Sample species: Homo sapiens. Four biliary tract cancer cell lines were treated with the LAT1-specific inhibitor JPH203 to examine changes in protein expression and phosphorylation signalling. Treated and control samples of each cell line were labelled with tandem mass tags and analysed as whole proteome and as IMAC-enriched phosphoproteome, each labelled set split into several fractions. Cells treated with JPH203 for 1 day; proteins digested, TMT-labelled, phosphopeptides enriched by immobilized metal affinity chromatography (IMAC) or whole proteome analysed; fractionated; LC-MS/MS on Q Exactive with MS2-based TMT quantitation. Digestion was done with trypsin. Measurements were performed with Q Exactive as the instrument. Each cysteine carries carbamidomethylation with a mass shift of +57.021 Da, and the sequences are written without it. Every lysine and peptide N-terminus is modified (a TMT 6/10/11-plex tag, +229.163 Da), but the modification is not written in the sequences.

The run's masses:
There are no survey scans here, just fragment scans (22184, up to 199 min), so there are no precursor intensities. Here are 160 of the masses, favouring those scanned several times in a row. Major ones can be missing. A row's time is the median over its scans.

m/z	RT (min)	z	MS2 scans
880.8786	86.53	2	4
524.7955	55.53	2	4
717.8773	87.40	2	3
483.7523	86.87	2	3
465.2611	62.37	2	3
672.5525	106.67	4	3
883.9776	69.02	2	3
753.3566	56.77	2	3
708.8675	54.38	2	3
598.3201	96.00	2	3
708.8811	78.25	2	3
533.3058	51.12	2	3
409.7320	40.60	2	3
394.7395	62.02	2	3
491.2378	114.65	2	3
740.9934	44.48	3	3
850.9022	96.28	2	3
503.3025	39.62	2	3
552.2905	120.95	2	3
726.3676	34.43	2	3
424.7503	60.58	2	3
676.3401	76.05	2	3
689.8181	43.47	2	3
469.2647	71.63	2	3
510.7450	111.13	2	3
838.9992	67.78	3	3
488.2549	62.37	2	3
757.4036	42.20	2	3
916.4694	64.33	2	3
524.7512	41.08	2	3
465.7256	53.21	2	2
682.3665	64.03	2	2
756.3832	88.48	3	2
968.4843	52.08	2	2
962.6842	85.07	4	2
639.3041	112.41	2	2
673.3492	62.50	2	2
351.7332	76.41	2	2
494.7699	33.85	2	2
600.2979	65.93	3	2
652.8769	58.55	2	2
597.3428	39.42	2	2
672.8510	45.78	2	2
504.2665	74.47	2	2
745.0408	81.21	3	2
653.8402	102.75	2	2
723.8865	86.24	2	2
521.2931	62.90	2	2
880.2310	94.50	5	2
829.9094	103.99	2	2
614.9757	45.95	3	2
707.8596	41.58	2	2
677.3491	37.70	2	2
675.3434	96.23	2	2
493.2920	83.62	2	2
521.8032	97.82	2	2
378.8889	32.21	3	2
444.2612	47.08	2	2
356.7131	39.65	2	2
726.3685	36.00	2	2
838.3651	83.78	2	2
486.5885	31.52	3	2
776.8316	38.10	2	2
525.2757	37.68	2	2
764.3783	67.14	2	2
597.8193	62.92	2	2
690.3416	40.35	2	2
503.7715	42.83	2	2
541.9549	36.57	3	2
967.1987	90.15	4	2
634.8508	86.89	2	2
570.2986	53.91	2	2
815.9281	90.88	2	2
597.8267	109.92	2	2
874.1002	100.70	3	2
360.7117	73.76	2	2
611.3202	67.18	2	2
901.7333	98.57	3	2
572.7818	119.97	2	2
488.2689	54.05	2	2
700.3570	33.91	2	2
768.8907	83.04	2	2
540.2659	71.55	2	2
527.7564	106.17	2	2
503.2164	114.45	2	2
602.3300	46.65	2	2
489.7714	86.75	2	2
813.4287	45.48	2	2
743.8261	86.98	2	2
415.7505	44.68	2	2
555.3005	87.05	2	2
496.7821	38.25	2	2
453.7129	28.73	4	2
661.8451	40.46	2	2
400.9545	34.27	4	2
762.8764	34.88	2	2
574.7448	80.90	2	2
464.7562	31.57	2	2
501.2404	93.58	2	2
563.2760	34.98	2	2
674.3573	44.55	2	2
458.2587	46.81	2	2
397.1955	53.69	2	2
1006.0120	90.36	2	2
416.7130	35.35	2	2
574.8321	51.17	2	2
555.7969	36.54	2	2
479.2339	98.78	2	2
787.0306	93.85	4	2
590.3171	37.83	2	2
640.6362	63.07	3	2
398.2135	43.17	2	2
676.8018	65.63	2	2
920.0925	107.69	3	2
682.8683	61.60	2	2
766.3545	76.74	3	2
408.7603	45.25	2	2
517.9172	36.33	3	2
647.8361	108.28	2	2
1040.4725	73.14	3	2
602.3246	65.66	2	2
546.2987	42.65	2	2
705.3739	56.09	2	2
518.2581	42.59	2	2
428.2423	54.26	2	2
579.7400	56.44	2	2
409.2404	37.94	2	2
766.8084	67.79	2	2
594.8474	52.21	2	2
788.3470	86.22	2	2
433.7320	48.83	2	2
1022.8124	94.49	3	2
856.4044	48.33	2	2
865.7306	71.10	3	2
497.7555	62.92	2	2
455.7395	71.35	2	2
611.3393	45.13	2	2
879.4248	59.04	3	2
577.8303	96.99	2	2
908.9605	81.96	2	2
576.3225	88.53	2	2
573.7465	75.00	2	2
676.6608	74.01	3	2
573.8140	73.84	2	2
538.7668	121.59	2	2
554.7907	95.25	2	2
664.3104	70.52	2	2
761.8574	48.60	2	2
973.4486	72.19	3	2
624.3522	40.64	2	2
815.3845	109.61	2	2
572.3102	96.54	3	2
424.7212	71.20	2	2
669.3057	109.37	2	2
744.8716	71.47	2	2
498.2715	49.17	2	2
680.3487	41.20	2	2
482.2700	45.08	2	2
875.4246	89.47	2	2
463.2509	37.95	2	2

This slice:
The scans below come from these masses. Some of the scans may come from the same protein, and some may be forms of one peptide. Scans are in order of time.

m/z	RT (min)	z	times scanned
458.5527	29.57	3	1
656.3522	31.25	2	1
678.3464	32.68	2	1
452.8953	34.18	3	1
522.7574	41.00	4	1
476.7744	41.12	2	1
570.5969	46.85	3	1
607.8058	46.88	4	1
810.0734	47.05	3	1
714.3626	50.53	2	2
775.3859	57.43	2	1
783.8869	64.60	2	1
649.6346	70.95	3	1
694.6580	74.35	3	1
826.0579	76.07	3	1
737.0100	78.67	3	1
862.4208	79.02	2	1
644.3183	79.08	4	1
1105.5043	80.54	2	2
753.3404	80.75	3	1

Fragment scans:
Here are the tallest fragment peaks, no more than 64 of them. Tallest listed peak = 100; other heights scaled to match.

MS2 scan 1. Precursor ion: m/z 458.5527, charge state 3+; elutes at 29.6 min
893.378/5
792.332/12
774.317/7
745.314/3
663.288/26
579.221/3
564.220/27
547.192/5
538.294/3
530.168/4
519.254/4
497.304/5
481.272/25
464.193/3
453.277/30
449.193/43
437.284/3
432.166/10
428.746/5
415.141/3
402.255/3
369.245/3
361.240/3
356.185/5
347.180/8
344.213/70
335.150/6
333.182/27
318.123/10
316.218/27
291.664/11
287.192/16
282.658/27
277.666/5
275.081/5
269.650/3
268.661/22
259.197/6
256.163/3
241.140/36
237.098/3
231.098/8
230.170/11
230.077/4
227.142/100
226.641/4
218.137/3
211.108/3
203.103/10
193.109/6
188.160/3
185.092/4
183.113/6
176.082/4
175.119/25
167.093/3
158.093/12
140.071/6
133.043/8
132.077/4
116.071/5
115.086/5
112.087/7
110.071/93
Hits: {"GGHTEVDNCR": "very strong, 99%"}
Protein: Desmocollin-2 (DSC2, Q02487) (or a close relative)
Ions assigned:
y1 175.119
y2 335.150
y3 449.193
y4 564.220
y5 663.288
y6 792.332
y7 893.378
b1 287.192
b2 344.213
b3 481.272
b3²⁺ 241.140
b4²⁺ 291.664
b5²⁺ 356.185
y1-NH3 158.093
y2-NH3 318.123
y3-NH3 432.166
y4-NH3 547.192
y6-H2O 774.317
b4-H2O²⁺ 282.658
b5-H2O²⁺ 347.180
a1 259.197
a2 316.218
a3 453.277
int. TE-CO 203.103
int. DN 230.077
int. TE 231.098
int. NC 275.081
imm. H 110.071
imm. R-NH3 112.087
imm. C(cam) 133.043
cleaved tag 230.170

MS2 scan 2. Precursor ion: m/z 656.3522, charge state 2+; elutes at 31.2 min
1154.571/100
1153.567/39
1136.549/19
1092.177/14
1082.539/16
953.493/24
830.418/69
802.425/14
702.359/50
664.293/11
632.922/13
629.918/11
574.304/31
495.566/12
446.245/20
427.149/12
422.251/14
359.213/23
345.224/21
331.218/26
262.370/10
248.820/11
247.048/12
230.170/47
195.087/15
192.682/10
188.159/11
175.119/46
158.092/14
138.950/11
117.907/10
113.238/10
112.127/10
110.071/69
Hits: {"ESQQQHGLR": "very strong, 99%"}
Protein: Signal recognition particle subunit SRP68 (SRP68, Q9UHB9)
Ions assigned:
y1 175.119
y3 345.224
y8 953.493
b1 359.213
b2 446.245
b3 574.304
b4 702.359
b5 830.418
y1-NH3 158.092
a1 331.218
a5 802.425
int. HG 195.087
imm. H 110.071
cleaved tag 230.170

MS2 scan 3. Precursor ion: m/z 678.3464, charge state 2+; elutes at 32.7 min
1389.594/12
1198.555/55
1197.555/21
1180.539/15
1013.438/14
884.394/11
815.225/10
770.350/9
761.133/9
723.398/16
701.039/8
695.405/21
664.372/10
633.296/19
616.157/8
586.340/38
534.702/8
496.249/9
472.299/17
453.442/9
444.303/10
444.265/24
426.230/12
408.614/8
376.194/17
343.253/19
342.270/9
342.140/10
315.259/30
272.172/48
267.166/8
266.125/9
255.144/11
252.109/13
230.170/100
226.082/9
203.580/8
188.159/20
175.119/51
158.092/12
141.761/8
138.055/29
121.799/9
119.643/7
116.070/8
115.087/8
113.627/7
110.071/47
Hits: {"LENHQENSR": "very strong, 99%"}
Protein: Cell growth-regulating nucleolar protein (LYAR, Q9NX58)
Ions assigned:
y1 175.119
y3 376.194
y5 633.296
y6 770.350
y7 884.394
y8 1013.438
b1 343.253
b2 472.299
b3 586.340
b4 723.398
b5²⁺ 426.230
y1-NH3 158.092
a1 315.259
a2 444.303
a4 695.405
imm. H 110.071
cleaved tag 230.170

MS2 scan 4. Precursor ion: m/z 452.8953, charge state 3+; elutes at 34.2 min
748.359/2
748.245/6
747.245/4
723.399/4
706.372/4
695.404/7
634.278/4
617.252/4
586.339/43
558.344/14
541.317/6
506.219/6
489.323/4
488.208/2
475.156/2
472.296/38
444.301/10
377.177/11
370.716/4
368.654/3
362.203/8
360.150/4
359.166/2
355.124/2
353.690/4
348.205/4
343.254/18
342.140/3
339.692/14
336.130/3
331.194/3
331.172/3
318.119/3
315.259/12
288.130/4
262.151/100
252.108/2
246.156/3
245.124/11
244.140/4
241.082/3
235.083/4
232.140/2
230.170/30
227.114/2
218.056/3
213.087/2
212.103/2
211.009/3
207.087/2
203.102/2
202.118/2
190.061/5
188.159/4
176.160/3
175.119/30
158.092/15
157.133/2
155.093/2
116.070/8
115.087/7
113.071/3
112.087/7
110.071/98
Relative to scan 3, the neutral mass is about 0.99 Da heavier. Shared peaks include scan 3's b1, b2, b3, b4 and y1. Moved by the same mass: scan 3's y3 to 377.177, y5 to 634.278.
Hits: {"LENHQEN[+0.9840]SR": "very strong, 99%"}
Protein: Cell growth-regulating nucleolar protein (LYAR, Q9NX58)
Ions assigned:
y1 175.119
y2 262.151
y3 377.177
y4 506.219
y5 634.278
b1 343.254
b2 472.296
b3 586.339
b4 723.399
b4²⁺ 362.203
y1-NH3 158.092
y2-H2O 244.140
y2-NH3 245.124
y3-H2O 359.166
y3-NH3 360.150
y4-H2O 488.208
y5-NH3 617.252
b4-NH3 706.372
b4-NH3²⁺ 353.690
a1 315.259
a2 444.301
a3 558.344
a4 695.404
int. NH 252.108
imm. H 110.071
imm. R-NH3 112.087
cleaved tag 230.170

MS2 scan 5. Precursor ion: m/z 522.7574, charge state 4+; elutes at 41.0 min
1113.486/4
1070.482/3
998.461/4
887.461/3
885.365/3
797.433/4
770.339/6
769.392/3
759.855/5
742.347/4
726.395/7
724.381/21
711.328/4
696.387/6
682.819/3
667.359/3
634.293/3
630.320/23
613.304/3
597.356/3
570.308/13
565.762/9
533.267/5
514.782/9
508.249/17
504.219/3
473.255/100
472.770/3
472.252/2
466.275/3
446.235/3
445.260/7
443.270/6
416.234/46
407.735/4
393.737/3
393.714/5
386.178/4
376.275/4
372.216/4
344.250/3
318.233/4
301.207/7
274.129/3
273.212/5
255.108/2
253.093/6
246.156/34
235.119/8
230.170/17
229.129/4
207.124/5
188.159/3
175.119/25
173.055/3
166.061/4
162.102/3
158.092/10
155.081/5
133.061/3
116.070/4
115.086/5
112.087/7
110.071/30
Hits: {"ADGPPGPHDGGDRPSAEAR": "very strong, 99%"}
Protein: TBC1 domain family member 10B (TBC1D10B, Q4KMP7)
Ions assigned:
y1 175.119
y2 246.156
y4 446.235
y5 533.267
y6 630.320
y7²⁺ 393.714
y10²⁺ 508.249
y11²⁺ 565.762
y12²⁺ 634.293
y13²⁺ 682.819
y14²⁺ 711.328
y15²⁺ 759.855
b1 301.207
b2 416.234
b3 473.255
b4 570.308
b5 667.359
b6 724.381
y1-NH3 158.092
y2-NH3 229.129
y7-NH3 769.392
y10-NH3 998.461
y11-NH3 1113.486
a1 273.212
a3 445.260
a6 696.387
int. GP 155.081
int. DG 173.055
int. PH-CO 207.124
int. PH 235.119
int. HD 253.093
int. GGDR 386.178
int. PGPHD 504.219
imm. H 110.071
imm. R-NH3 112.087
cleaved tag 230.170

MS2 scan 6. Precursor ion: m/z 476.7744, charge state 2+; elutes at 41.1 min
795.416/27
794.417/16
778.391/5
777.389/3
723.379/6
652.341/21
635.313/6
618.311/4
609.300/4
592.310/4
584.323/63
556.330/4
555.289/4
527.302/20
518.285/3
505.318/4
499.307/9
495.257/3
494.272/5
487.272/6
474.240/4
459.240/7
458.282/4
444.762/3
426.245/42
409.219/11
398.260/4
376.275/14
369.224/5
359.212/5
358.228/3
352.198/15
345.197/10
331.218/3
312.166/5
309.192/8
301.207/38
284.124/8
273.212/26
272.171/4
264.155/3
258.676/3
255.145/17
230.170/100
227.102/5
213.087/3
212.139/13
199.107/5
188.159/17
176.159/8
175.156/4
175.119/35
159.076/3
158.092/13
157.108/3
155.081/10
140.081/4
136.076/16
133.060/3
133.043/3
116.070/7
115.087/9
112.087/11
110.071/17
Hits: {"APEGPPR": "very strong, 99%"}
Protein: U3 small nucleolar RNA-associated protein 14 homolog A (UTP14A, Q9BVJ6) (or a close relative)
Ions assigned:
y1 175.119
y2 272.171
y3 369.224
y4 426.245
y5 555.289
y6 652.341
b1 301.207
b2 398.260
b3 527.302
b4 584.323
y1-H2O 157.108
y1-NH3 158.092
y2-NH3 255.145
y3-NH3 352.198
y4-NH3 409.219
y6-NH3 635.313
a1 273.212
a3 499.307
a4 556.330
int. GP 155.081
int. PE-CO 199.107
int. PE 227.102
int. PEG 284.124
imm. R-NH3 112.087
cleaved tag 230.170

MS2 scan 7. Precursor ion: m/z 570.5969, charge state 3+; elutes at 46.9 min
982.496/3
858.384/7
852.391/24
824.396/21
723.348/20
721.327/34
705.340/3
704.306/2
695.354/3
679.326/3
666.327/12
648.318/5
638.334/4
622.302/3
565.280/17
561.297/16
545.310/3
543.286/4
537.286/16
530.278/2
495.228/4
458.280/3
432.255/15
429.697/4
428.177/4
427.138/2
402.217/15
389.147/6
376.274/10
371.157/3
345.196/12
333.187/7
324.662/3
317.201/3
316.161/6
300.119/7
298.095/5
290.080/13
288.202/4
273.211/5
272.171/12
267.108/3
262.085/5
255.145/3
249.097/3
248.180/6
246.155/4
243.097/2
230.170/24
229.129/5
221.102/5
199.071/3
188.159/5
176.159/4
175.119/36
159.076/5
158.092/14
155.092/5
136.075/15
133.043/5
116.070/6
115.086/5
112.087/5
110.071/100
Hits: {"DGYTGEHCEVSAR": "very strong, 99%"}
Protein: Cadherin EGF LAG seven-pass G-type receptor 2 (CELSR2, Q9HCU4)
Ions assigned:
y1 175.119
y2 246.155
y3 333.187
y4 432.255
y5 561.297
y6 721.327
y7 858.384
y7²⁺ 429.697
b1 345.196
b2 402.217
b3 565.280
b4 666.327
b5 723.348
b6 852.391
b7²⁺ 495.228
y1-NH3 158.092
y2-NH3 229.129
y3-NH3 316.161
y5-H2O 543.286
y6-NH3 704.306
b4-H2O 648.318
b5-H2O 705.340
a1 317.201
a3 537.286
a4 638.334
a5 695.354
a6 824.396
int. TG 159.076
int. EH-H2O 249.097
int. CE-CO 262.085
int. EH 267.108
int. CE 290.080
int. HC 298.095
int. CEV 389.147
int. EHC 427.138
imm. H 110.071
imm. R-NH3 112.087
imm. C(cam) 133.043
imm. Y 136.075
cleaved tag 230.170

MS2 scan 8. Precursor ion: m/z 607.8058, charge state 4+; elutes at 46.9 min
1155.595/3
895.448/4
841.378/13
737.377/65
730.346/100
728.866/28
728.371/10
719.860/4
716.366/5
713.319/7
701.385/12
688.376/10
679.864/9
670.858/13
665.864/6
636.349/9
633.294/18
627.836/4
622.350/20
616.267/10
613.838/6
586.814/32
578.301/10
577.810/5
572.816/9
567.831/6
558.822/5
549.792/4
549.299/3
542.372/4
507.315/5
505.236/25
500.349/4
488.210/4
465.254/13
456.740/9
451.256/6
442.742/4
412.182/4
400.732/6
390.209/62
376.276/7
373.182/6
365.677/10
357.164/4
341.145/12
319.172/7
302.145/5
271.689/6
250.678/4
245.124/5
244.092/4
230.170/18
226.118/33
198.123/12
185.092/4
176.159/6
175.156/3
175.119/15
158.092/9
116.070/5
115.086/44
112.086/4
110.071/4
Hits: {"RREEEVSGVSDPQPQDAGSR": "very strong, 99%"}
Protein: E3 SUMO-protein ligase CBX4 (CBX4, O00257)
Ions assigned:
y1 175.119
y3 319.172
y4 390.209
y5 505.236
y6 633.294
y7 730.346
y7²⁺ 365.677
b2 542.372
b2²⁺ 271.689
b4²⁺ 400.732
b5²⁺ 465.254
b8²⁺ 586.814
b9²⁺ 636.349
b10²⁺ 679.864
b11²⁺ 737.377
y1-NH3 158.092
y2-NH3 245.124
y3-NH3 302.145
y4-NH3 373.182
y5-NH3 488.210
y6-NH3 616.267
y7-NH3 713.319
y7-NH3²⁺ 357.164
y8-NH3 841.378
b5-NH3²⁺ 456.740
b7-H2O²⁺ 549.299
b7-NH3²⁺ 549.792
b8-NH3 1155.595
b8-H2O²⁺ 577.810
b8-NH3²⁺ 578.301
b9-NH3²⁺ 627.836
b10-H2O²⁺ 670.858
b11-H2O²⁺ 728.371
b11-NH3²⁺ 728.866
int. PQ-CO 198.123
int. PQ 226.118
int. QD 244.092
int. DPQ 341.145
int. PQDA 412.182
imm. R-NH3 112.086
cleaved tag 230.170

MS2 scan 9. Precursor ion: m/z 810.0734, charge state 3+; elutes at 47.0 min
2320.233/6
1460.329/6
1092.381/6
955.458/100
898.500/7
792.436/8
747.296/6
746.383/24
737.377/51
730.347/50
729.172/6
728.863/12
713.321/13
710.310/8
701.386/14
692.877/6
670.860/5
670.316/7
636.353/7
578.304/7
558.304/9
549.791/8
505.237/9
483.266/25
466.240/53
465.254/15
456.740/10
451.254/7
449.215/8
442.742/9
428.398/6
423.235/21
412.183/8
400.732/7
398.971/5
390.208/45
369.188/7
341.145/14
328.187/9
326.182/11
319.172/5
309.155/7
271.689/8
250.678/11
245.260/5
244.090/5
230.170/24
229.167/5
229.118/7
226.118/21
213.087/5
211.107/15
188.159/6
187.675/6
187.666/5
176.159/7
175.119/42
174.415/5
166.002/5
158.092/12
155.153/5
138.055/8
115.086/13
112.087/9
The same neutral mass as scan 8, at another charge and at about the same time. Recurring here: that scan's b5²⁺, b9²⁺, b11²⁺, y1, y3, y4, y5 and y7.
Hits: {"RREEEVSGVSDPQPQDAGSR": "very strong, 99%"}
Protein: E3 SUMO-protein ligase CBX4 (CBX4, O00257)
Ions assigned:
y1 175.119
y3 319.172
y4 390.208
y5 505.237
y7 730.347
y9 955.458
b2²⁺ 271.689
b4²⁺ 400.732
b5²⁺ 465.254
b7²⁺ 558.304
b9²⁺ 636.353
b11²⁺ 737.377
y1-NH3 158.092
y7-NH3 713.321
b5-NH3²⁺ 456.740
b7-NH3²⁺ 549.791
b8-NH3²⁺ 578.304
b10-H2O²⁺ 670.860
b11-NH3²⁺ 728.863
int. EV-H2O 211.107
int. DP 213.087
int. PQ 226.118
int. EV 229.118
int. DPQ 341.145
int. PQDA 412.183
imm. R-NH3 112.087
cleaved tag 230.170

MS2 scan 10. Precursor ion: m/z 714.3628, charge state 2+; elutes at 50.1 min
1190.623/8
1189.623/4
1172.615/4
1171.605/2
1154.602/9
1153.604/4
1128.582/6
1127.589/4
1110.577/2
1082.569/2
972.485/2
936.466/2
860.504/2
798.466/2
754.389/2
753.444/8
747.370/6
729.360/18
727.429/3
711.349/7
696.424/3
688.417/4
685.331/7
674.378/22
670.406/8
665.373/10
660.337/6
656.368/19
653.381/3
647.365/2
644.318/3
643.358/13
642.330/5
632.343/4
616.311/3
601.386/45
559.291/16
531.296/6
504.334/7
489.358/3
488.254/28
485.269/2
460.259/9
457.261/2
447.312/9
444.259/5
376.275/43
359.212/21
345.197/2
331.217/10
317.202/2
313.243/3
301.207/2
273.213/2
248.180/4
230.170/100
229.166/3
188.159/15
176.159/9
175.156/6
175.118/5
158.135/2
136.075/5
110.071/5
Hits: {"EEATS[+79.9663]PGAK": "strong, 90%", "EEAT[+79.9663]SPGAK": "very weak, 10%"}
The peaks do not settle the modification site.
Protein: Transcription factor 20 (TCF20, Q9UGU0)
Ions assigned, assuming the first:
y1 376.275
y2 447.312
y3 504.334
y4 601.386
b1 359.212
b2 488.254
b3 559.291
b4 660.337
y5-H3PO4 670.406
b4-H2O 642.330
b5-H3PO4 729.360
a1 331.217
a2 460.259
a3 531.296
a4 632.343
precursor-H3PO4²⁺ 665.373
cleaved tag 230.170

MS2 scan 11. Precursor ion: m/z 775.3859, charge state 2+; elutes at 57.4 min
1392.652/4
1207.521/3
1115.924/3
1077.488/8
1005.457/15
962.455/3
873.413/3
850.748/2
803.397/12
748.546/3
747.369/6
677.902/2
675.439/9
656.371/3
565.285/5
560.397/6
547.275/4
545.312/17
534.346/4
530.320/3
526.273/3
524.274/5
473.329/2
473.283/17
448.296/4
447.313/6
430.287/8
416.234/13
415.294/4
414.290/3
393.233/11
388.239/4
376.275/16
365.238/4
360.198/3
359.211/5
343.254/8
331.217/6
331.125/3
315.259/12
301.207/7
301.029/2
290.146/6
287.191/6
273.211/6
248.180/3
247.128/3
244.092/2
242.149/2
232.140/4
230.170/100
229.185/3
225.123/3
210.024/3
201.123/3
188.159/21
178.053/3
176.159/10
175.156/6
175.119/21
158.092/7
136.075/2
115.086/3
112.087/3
Hits: {"LSN[+0.9840]SDSQDIQGR": "very strong, 99%"}
Protein: TRAF-type zinc finger domain-containing protein 1 (TRAFD1, O14545)
Ions assigned:
y1 175.119
y2 232.140
y3 360.198
y4 473.283
y7 803.397
y9 1005.457
y11 1207.521
b1 343.254
b2 430.287
b3 545.312
b5 747.369
b7 962.455
b8 1077.488
y1-NH3 158.092
a1 315.259
int. DSQ 331.125
imm. R-NH3 112.087
cleaved tag 230.170

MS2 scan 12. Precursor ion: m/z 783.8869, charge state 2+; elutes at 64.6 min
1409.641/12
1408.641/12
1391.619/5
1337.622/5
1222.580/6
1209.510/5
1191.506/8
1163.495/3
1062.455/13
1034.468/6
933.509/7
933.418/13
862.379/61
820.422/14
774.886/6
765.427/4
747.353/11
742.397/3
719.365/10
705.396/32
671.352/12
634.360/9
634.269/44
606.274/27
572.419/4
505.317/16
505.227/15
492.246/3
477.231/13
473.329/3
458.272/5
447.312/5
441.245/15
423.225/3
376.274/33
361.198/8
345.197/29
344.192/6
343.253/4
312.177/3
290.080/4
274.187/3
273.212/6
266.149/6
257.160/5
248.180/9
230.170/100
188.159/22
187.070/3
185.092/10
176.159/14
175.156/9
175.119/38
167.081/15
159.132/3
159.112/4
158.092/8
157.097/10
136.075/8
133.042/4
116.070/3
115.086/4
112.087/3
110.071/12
Hits: {"DCEIDAEEK": "very strong, 99%"}
Protein: Centromere protein F (CENPF, P49454)
Ions assigned:
y1 376.274
y2 505.317
y3 634.360
y4 705.396
y5 820.422
y6 933.509
y8 1222.580
b1 345.197
b2 505.227
b3 634.269
b4 747.353
b5 862.379
b6 933.418
b7 1062.455
b8 1191.506
a2 477.231
a3 606.274
a7 1034.468
precursor-H2O²⁺ 774.886
int. DA 187.070
int. CE 290.080
imm. C(cam) 133.042
cleaved tag 230.170

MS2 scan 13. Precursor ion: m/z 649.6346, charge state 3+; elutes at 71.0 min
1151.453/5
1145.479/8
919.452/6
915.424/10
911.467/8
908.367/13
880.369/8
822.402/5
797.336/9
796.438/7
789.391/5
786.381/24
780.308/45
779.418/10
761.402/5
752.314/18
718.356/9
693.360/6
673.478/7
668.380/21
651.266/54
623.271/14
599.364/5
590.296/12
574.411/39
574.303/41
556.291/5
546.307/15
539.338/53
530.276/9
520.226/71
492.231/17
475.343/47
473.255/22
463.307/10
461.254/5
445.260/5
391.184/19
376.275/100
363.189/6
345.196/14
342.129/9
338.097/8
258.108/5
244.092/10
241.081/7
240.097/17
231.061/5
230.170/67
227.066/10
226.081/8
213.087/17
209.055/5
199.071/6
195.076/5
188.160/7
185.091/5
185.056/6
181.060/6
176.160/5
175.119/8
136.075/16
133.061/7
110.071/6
Hits: no confident match

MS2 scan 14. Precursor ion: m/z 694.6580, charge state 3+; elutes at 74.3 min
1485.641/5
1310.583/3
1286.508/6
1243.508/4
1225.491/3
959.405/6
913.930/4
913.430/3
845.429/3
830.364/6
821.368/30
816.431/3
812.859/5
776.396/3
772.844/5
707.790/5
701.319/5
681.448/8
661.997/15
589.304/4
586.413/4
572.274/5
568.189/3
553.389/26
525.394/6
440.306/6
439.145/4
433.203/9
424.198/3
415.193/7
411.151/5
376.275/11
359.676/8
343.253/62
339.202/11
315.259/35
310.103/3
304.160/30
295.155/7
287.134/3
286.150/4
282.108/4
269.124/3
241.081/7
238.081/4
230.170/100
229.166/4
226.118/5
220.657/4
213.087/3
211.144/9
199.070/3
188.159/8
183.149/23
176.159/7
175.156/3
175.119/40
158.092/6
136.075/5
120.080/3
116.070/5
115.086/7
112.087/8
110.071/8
Hits: {"LPLQES[+79.9663]EEEEREER": "very strong, 99%"}
Protein: Nuclear autoantigen Sp-100 (SP100, P23497)
Ions assigned:
y1 175.119
y2 304.160
y3 433.203
y4 589.304
y4²⁺ 295.155
y5²⁺ 359.676
y6²⁺ 424.198
b1 343.253
b2 440.306
b3 553.389
b4 681.448
y1-NH3 158.092
y2-H2O 286.150
y2-NH3 287.134
y3-H2O 415.193
y4-NH3 572.274
y5-NH3 701.319
y6-NH3 830.364
y7-NH3 959.405
y12-H3PO4²⁺ 772.844
y13-H3PO4²⁺ 821.368
b11-H3PO4²⁺ 776.396
a1 315.259
a3 525.394
precursor-H3PO4³⁺ 661.997
int. PL-CO 183.149
int. PL 211.144
int. PLQ 339.202
imm. R-NH3 112.087
cleaved tag 230.170

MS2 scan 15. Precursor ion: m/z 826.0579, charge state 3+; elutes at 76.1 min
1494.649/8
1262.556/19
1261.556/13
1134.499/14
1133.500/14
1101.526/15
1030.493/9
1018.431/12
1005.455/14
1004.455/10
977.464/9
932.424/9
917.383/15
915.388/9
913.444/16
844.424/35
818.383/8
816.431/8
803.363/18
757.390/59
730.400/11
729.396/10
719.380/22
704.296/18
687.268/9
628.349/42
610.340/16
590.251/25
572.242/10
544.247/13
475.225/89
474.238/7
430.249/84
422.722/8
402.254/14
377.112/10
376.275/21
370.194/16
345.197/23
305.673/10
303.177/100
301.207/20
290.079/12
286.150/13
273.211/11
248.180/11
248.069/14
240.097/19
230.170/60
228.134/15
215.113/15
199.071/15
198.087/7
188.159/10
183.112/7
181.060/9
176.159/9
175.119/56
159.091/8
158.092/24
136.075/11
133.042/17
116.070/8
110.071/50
Hits: {"AEPTESCEQIAVQVNN[+0.9840]GDAGR at M+1": "strong, 90%"}
Protein: Nuclear autoantigen Sp-100 (SP100, P23497)
Ions assigned:
y1 175.119
y3 303.177
y5 475.225
y6 590.251
y7 704.296
y8 803.363
y10 1030.493
y11 1101.526
b1 301.207
b2 430.249
b4 628.349
b5 757.390
b6 844.424
b7 1004.455
b8 1133.500
b9 1261.556
y1-NH3 158.092
y2-NH3 215.113
y3-NH3 286.150
y6-H2O 572.242
y7-NH3 687.268
b4-H2O 610.340
a1 273.211
a2 402.254
a5 729.396
a6 816.431
int. VQ 228.134
int. SC 248.069
int. CE 290.079
int. ESC 377.112
imm. C(cam) 133.042
cleaved tag 230.170
a5+i 730.400
b7+i 1005.455
b8+i 1134.499
b9+i 1262.556

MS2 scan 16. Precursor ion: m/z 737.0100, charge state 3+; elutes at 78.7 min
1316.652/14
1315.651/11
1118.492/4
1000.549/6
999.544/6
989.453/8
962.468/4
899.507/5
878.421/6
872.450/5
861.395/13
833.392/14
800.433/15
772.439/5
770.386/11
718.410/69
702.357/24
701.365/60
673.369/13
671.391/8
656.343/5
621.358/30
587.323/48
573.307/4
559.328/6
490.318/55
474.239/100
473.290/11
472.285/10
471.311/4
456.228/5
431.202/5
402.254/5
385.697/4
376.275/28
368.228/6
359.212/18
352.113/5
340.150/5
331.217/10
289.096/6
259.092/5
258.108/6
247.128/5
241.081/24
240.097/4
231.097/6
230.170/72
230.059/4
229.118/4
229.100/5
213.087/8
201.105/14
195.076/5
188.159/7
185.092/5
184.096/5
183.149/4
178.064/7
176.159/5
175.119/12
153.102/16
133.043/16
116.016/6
Hits: {"EDLNCQEEEDPMNK": "very strong, 99%"}
Protein: Eukaryotic translation initiation factor 3 subunit G (EIF3G, O75821)
Ions assigned:
y1 376.275
y2 490.318
y3 621.358
y4 718.410
b1 359.212
b2 474.239
b3 587.323
b4 701.365
b5 861.395
b6 989.453
b7 1118.492
y2-NH3 473.290
b2-H2O 456.228
a1 331.217
a3 559.328
a4 673.369
int. DP-CO 185.092
int. PM-CO 201.105
int. DP 213.087
int. PM 229.100
int. DL 229.118
int. EE-CO 231.097
int. QE-H2O 240.097
int. EE-H2O 241.081
int. QE 258.108
int. EE 259.092
int. CQ 289.096
imm. C(cam) 133.043
cleaved tag 230.170
Probable second peptide in the scan: EDVEVAESPLR [z=2] - y1 175.119, y4 472.285, b3 573.307, b6 872.450, y9 999.544

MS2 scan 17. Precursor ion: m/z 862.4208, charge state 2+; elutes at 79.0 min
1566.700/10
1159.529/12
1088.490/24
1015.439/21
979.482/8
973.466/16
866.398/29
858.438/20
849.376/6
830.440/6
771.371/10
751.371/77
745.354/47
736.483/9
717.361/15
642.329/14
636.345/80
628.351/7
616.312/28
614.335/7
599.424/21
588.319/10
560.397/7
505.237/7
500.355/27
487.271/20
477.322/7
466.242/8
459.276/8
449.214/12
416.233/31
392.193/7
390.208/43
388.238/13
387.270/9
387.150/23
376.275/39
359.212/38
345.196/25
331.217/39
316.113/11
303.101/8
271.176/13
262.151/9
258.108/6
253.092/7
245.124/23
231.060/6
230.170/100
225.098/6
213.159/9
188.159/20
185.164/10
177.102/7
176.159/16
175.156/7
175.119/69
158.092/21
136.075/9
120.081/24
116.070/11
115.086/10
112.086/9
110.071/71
Hits: {"EQEELN[+0.9840]DAVGFSR": "very strong, 99%"}
Protein: Poly(A)-specific ribonuclease PARN (PARN, O95453)
Ions assigned:
y1 175.119
y2 262.151
y4 466.242
y6 636.345
y7 751.371
y8 866.398
y9 979.482
b1 359.212
b2 487.271
b3 616.312
b4 745.354
b5 858.438
b6 973.466
b7 1088.490
b8 1159.529
y1-NH3 158.092
y2-NH3 245.124
y3-NH3 392.193
y4-NH3 449.214
y8-NH3 849.376
a1 331.217
a2 459.276
a3 588.319
a4 717.361
a5 830.440
int. N[+0.9840]D 231.060
int. QE 258.108
int. QEE 387.150
imm. R-NH3 112.086
imm. F 120.081
cleaved tag 230.170

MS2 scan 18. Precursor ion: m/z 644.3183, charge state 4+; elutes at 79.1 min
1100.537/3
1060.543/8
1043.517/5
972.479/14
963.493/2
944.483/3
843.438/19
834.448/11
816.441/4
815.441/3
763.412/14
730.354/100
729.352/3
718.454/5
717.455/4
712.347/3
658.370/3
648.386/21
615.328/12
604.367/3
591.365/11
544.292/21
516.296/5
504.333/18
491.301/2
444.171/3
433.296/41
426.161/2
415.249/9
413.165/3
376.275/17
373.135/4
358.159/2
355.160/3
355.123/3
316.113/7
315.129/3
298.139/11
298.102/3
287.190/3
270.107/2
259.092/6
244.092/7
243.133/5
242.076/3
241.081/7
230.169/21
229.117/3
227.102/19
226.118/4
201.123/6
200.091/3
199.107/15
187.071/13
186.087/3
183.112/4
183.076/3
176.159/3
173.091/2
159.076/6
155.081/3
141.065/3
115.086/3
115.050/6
Hits: {"GQEADLEAGGEEVPEAN[+0.9840]GSAGK": "very strong, 99%"}
Protein: Cell growth-regulating nucleolar protein (LYAR, Q9NX58)
Ions assigned:
y1 376.275
y2 433.296
y3 504.333
y4 591.365
y5 648.386
y6 763.412
y7 834.448
y8 963.493
y9 1060.543
b1 287.190
b2 415.249
b3 544.292
b4 615.328
b5 730.354
b6 843.438
b7 972.479
b8 1043.517
b9 1100.537
y7-H2O 816.441
y13-NH3²⁺ 729.352
b5-H2O 712.347
a3 516.296
a6 815.441
a7 944.483
int. GG 115.050
int. SA-H2O 141.065
int. SA 159.076
int. AGG 186.087
int. AD 187.071
int. PE-CO 199.107
int. DL-CO 201.123
int. PE 227.102
int. DL 229.117
int. EE-H2O 241.081
int. LE 243.133
int. GGE 244.092
int. EE 259.092
int. EAD-H2O 298.102
int. PEA 298.139
int. EAGG 315.129
int. EAD 316.113
int. DLE 358.159
int. GGEE 373.135
int. PEAN[+0.9840] 413.165
int. QEAD 444.171
cleaved tag 230.169

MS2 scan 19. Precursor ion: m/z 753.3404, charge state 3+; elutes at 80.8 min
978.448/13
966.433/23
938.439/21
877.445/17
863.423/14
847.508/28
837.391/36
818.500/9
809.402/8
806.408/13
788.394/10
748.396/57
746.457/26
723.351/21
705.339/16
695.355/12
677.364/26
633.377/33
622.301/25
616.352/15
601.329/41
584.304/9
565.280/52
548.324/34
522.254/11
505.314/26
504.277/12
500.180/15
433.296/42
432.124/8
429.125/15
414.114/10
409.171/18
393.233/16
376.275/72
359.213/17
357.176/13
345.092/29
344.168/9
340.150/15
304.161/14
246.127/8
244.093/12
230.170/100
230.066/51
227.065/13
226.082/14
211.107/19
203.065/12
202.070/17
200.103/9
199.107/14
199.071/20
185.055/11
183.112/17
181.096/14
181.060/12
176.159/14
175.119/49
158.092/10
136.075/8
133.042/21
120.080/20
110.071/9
Hits: {"YGDGTNEAQDN[+0.9840]DFPTVER": "strong, 90%"}
Protein: Up-regulator of cell proliferation (URGCP, Q8TCY9)
Ions assigned:
y1 175.119
y2 304.161
y4 504.277
y5 601.329
y6 748.396
y7 863.423
y8 978.448
b1 393.233
b3 565.280
b4 622.301
b5 723.351
b6 837.391
b7 966.433
y1-NH3 158.092
y5-NH3 584.304
b5-H2O 705.339
a5 695.355
a6 809.402
a7 938.439
imm. F 120.080
imm. Y 136.075
cleaved tag 230.170

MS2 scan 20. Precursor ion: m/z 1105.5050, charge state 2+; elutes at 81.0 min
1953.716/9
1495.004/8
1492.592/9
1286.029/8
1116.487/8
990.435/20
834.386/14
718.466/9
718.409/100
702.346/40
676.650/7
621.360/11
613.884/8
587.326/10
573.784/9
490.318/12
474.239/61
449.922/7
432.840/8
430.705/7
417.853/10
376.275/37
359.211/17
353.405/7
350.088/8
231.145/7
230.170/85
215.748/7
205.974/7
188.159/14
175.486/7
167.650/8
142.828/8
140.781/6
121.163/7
Against scan 16, this peptide measures about 0.99 Da heavier. Shared peaks include that scan's b1, b2, b3, y1, y2, y3 and y4. Moved by the same mass: scan 16's b4 to 702.346, b6 to 990.435.
Hits: {"EDLN[+0.9840]CQEEEDPMNK": "very strong, 98%"}
Protein: Eukaryotic translation initiation factor 3 subunit G (EIF3G, O75821)
Ions assigned:
y1 376.275
y2 490.318
y3 621.360
y4 718.409
b1 359.211
b2 474.239
b3 587.326
b4 702.346
b6 990.435
b10 1492.592
cleaved tag 230.170

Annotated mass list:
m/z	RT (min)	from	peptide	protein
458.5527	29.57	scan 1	GGHTEVDNCR	DSC2 (or a close relative)
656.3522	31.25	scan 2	ESQQQHGLR	SRP68
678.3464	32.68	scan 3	LENHQENSR	LYAR
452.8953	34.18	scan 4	LENHQEN[+0.9840]SR	LYAR
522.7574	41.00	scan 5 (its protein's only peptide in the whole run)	ADGPPGPHDGGDRPSAEAR	TBC1D10B (rests on one peptide)
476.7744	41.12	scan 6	APEGPPR	UTP14A (or a close relative)
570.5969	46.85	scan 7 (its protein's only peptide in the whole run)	DGYTGEHCEVSAR	CELSR2 (rests on one peptide)
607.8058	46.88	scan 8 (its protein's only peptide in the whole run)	RREEEVSGVSDPQPQDAGSR	CBX4 (rests on one peptide)
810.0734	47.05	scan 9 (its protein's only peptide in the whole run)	RREEEVSGVSDPQPQDAGSR	CBX4 (rests on one peptide)
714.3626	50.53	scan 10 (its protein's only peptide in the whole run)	EEATS[+79.9663]PGAK (site uncertain)	TCF20 (rests on one peptide)
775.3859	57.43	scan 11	LSN[+0.9840]SDSQDIQGR	TRAFD1
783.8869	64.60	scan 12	DCEIDAEEK	CENPF
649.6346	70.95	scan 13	no label	-
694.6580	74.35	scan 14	LPLQES[+79.9663]EEEEREER	SP100
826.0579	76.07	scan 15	AEPTESCEQIAVQVNN[+0.9840]GDAGR at M+1	SP100
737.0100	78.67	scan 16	EDLNCQEEEDPMNK	EIF3G
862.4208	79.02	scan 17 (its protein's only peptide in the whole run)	EQEELN[+0.9840]DAVGFSR	PARN (rests on one peptide)
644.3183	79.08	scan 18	GQEADLEAGGEEVPEAN[+0.9840]GSAGK	LYAR
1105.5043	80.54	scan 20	EDLN[+0.9840]CQEEEDPMNK	EIF3G
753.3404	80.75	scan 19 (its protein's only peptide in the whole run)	YGDGTNEAQDN[+0.9840]DFPTVER	URGCP (rests on one peptide)

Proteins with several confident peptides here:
- Scans 3, 4 and 18: 2 peptides of Cell growth-regulating nucleolar protein (LYAR, Q9NX58). These scans cover residues 208-216 and 226-247 of its 379 residues.
- Scans 14 and 15: 2 peptides of Nuclear autoantigen Sp-100 (SP100, P23497). These scans cover residues 152-165 and 242-262 of its 879 residues.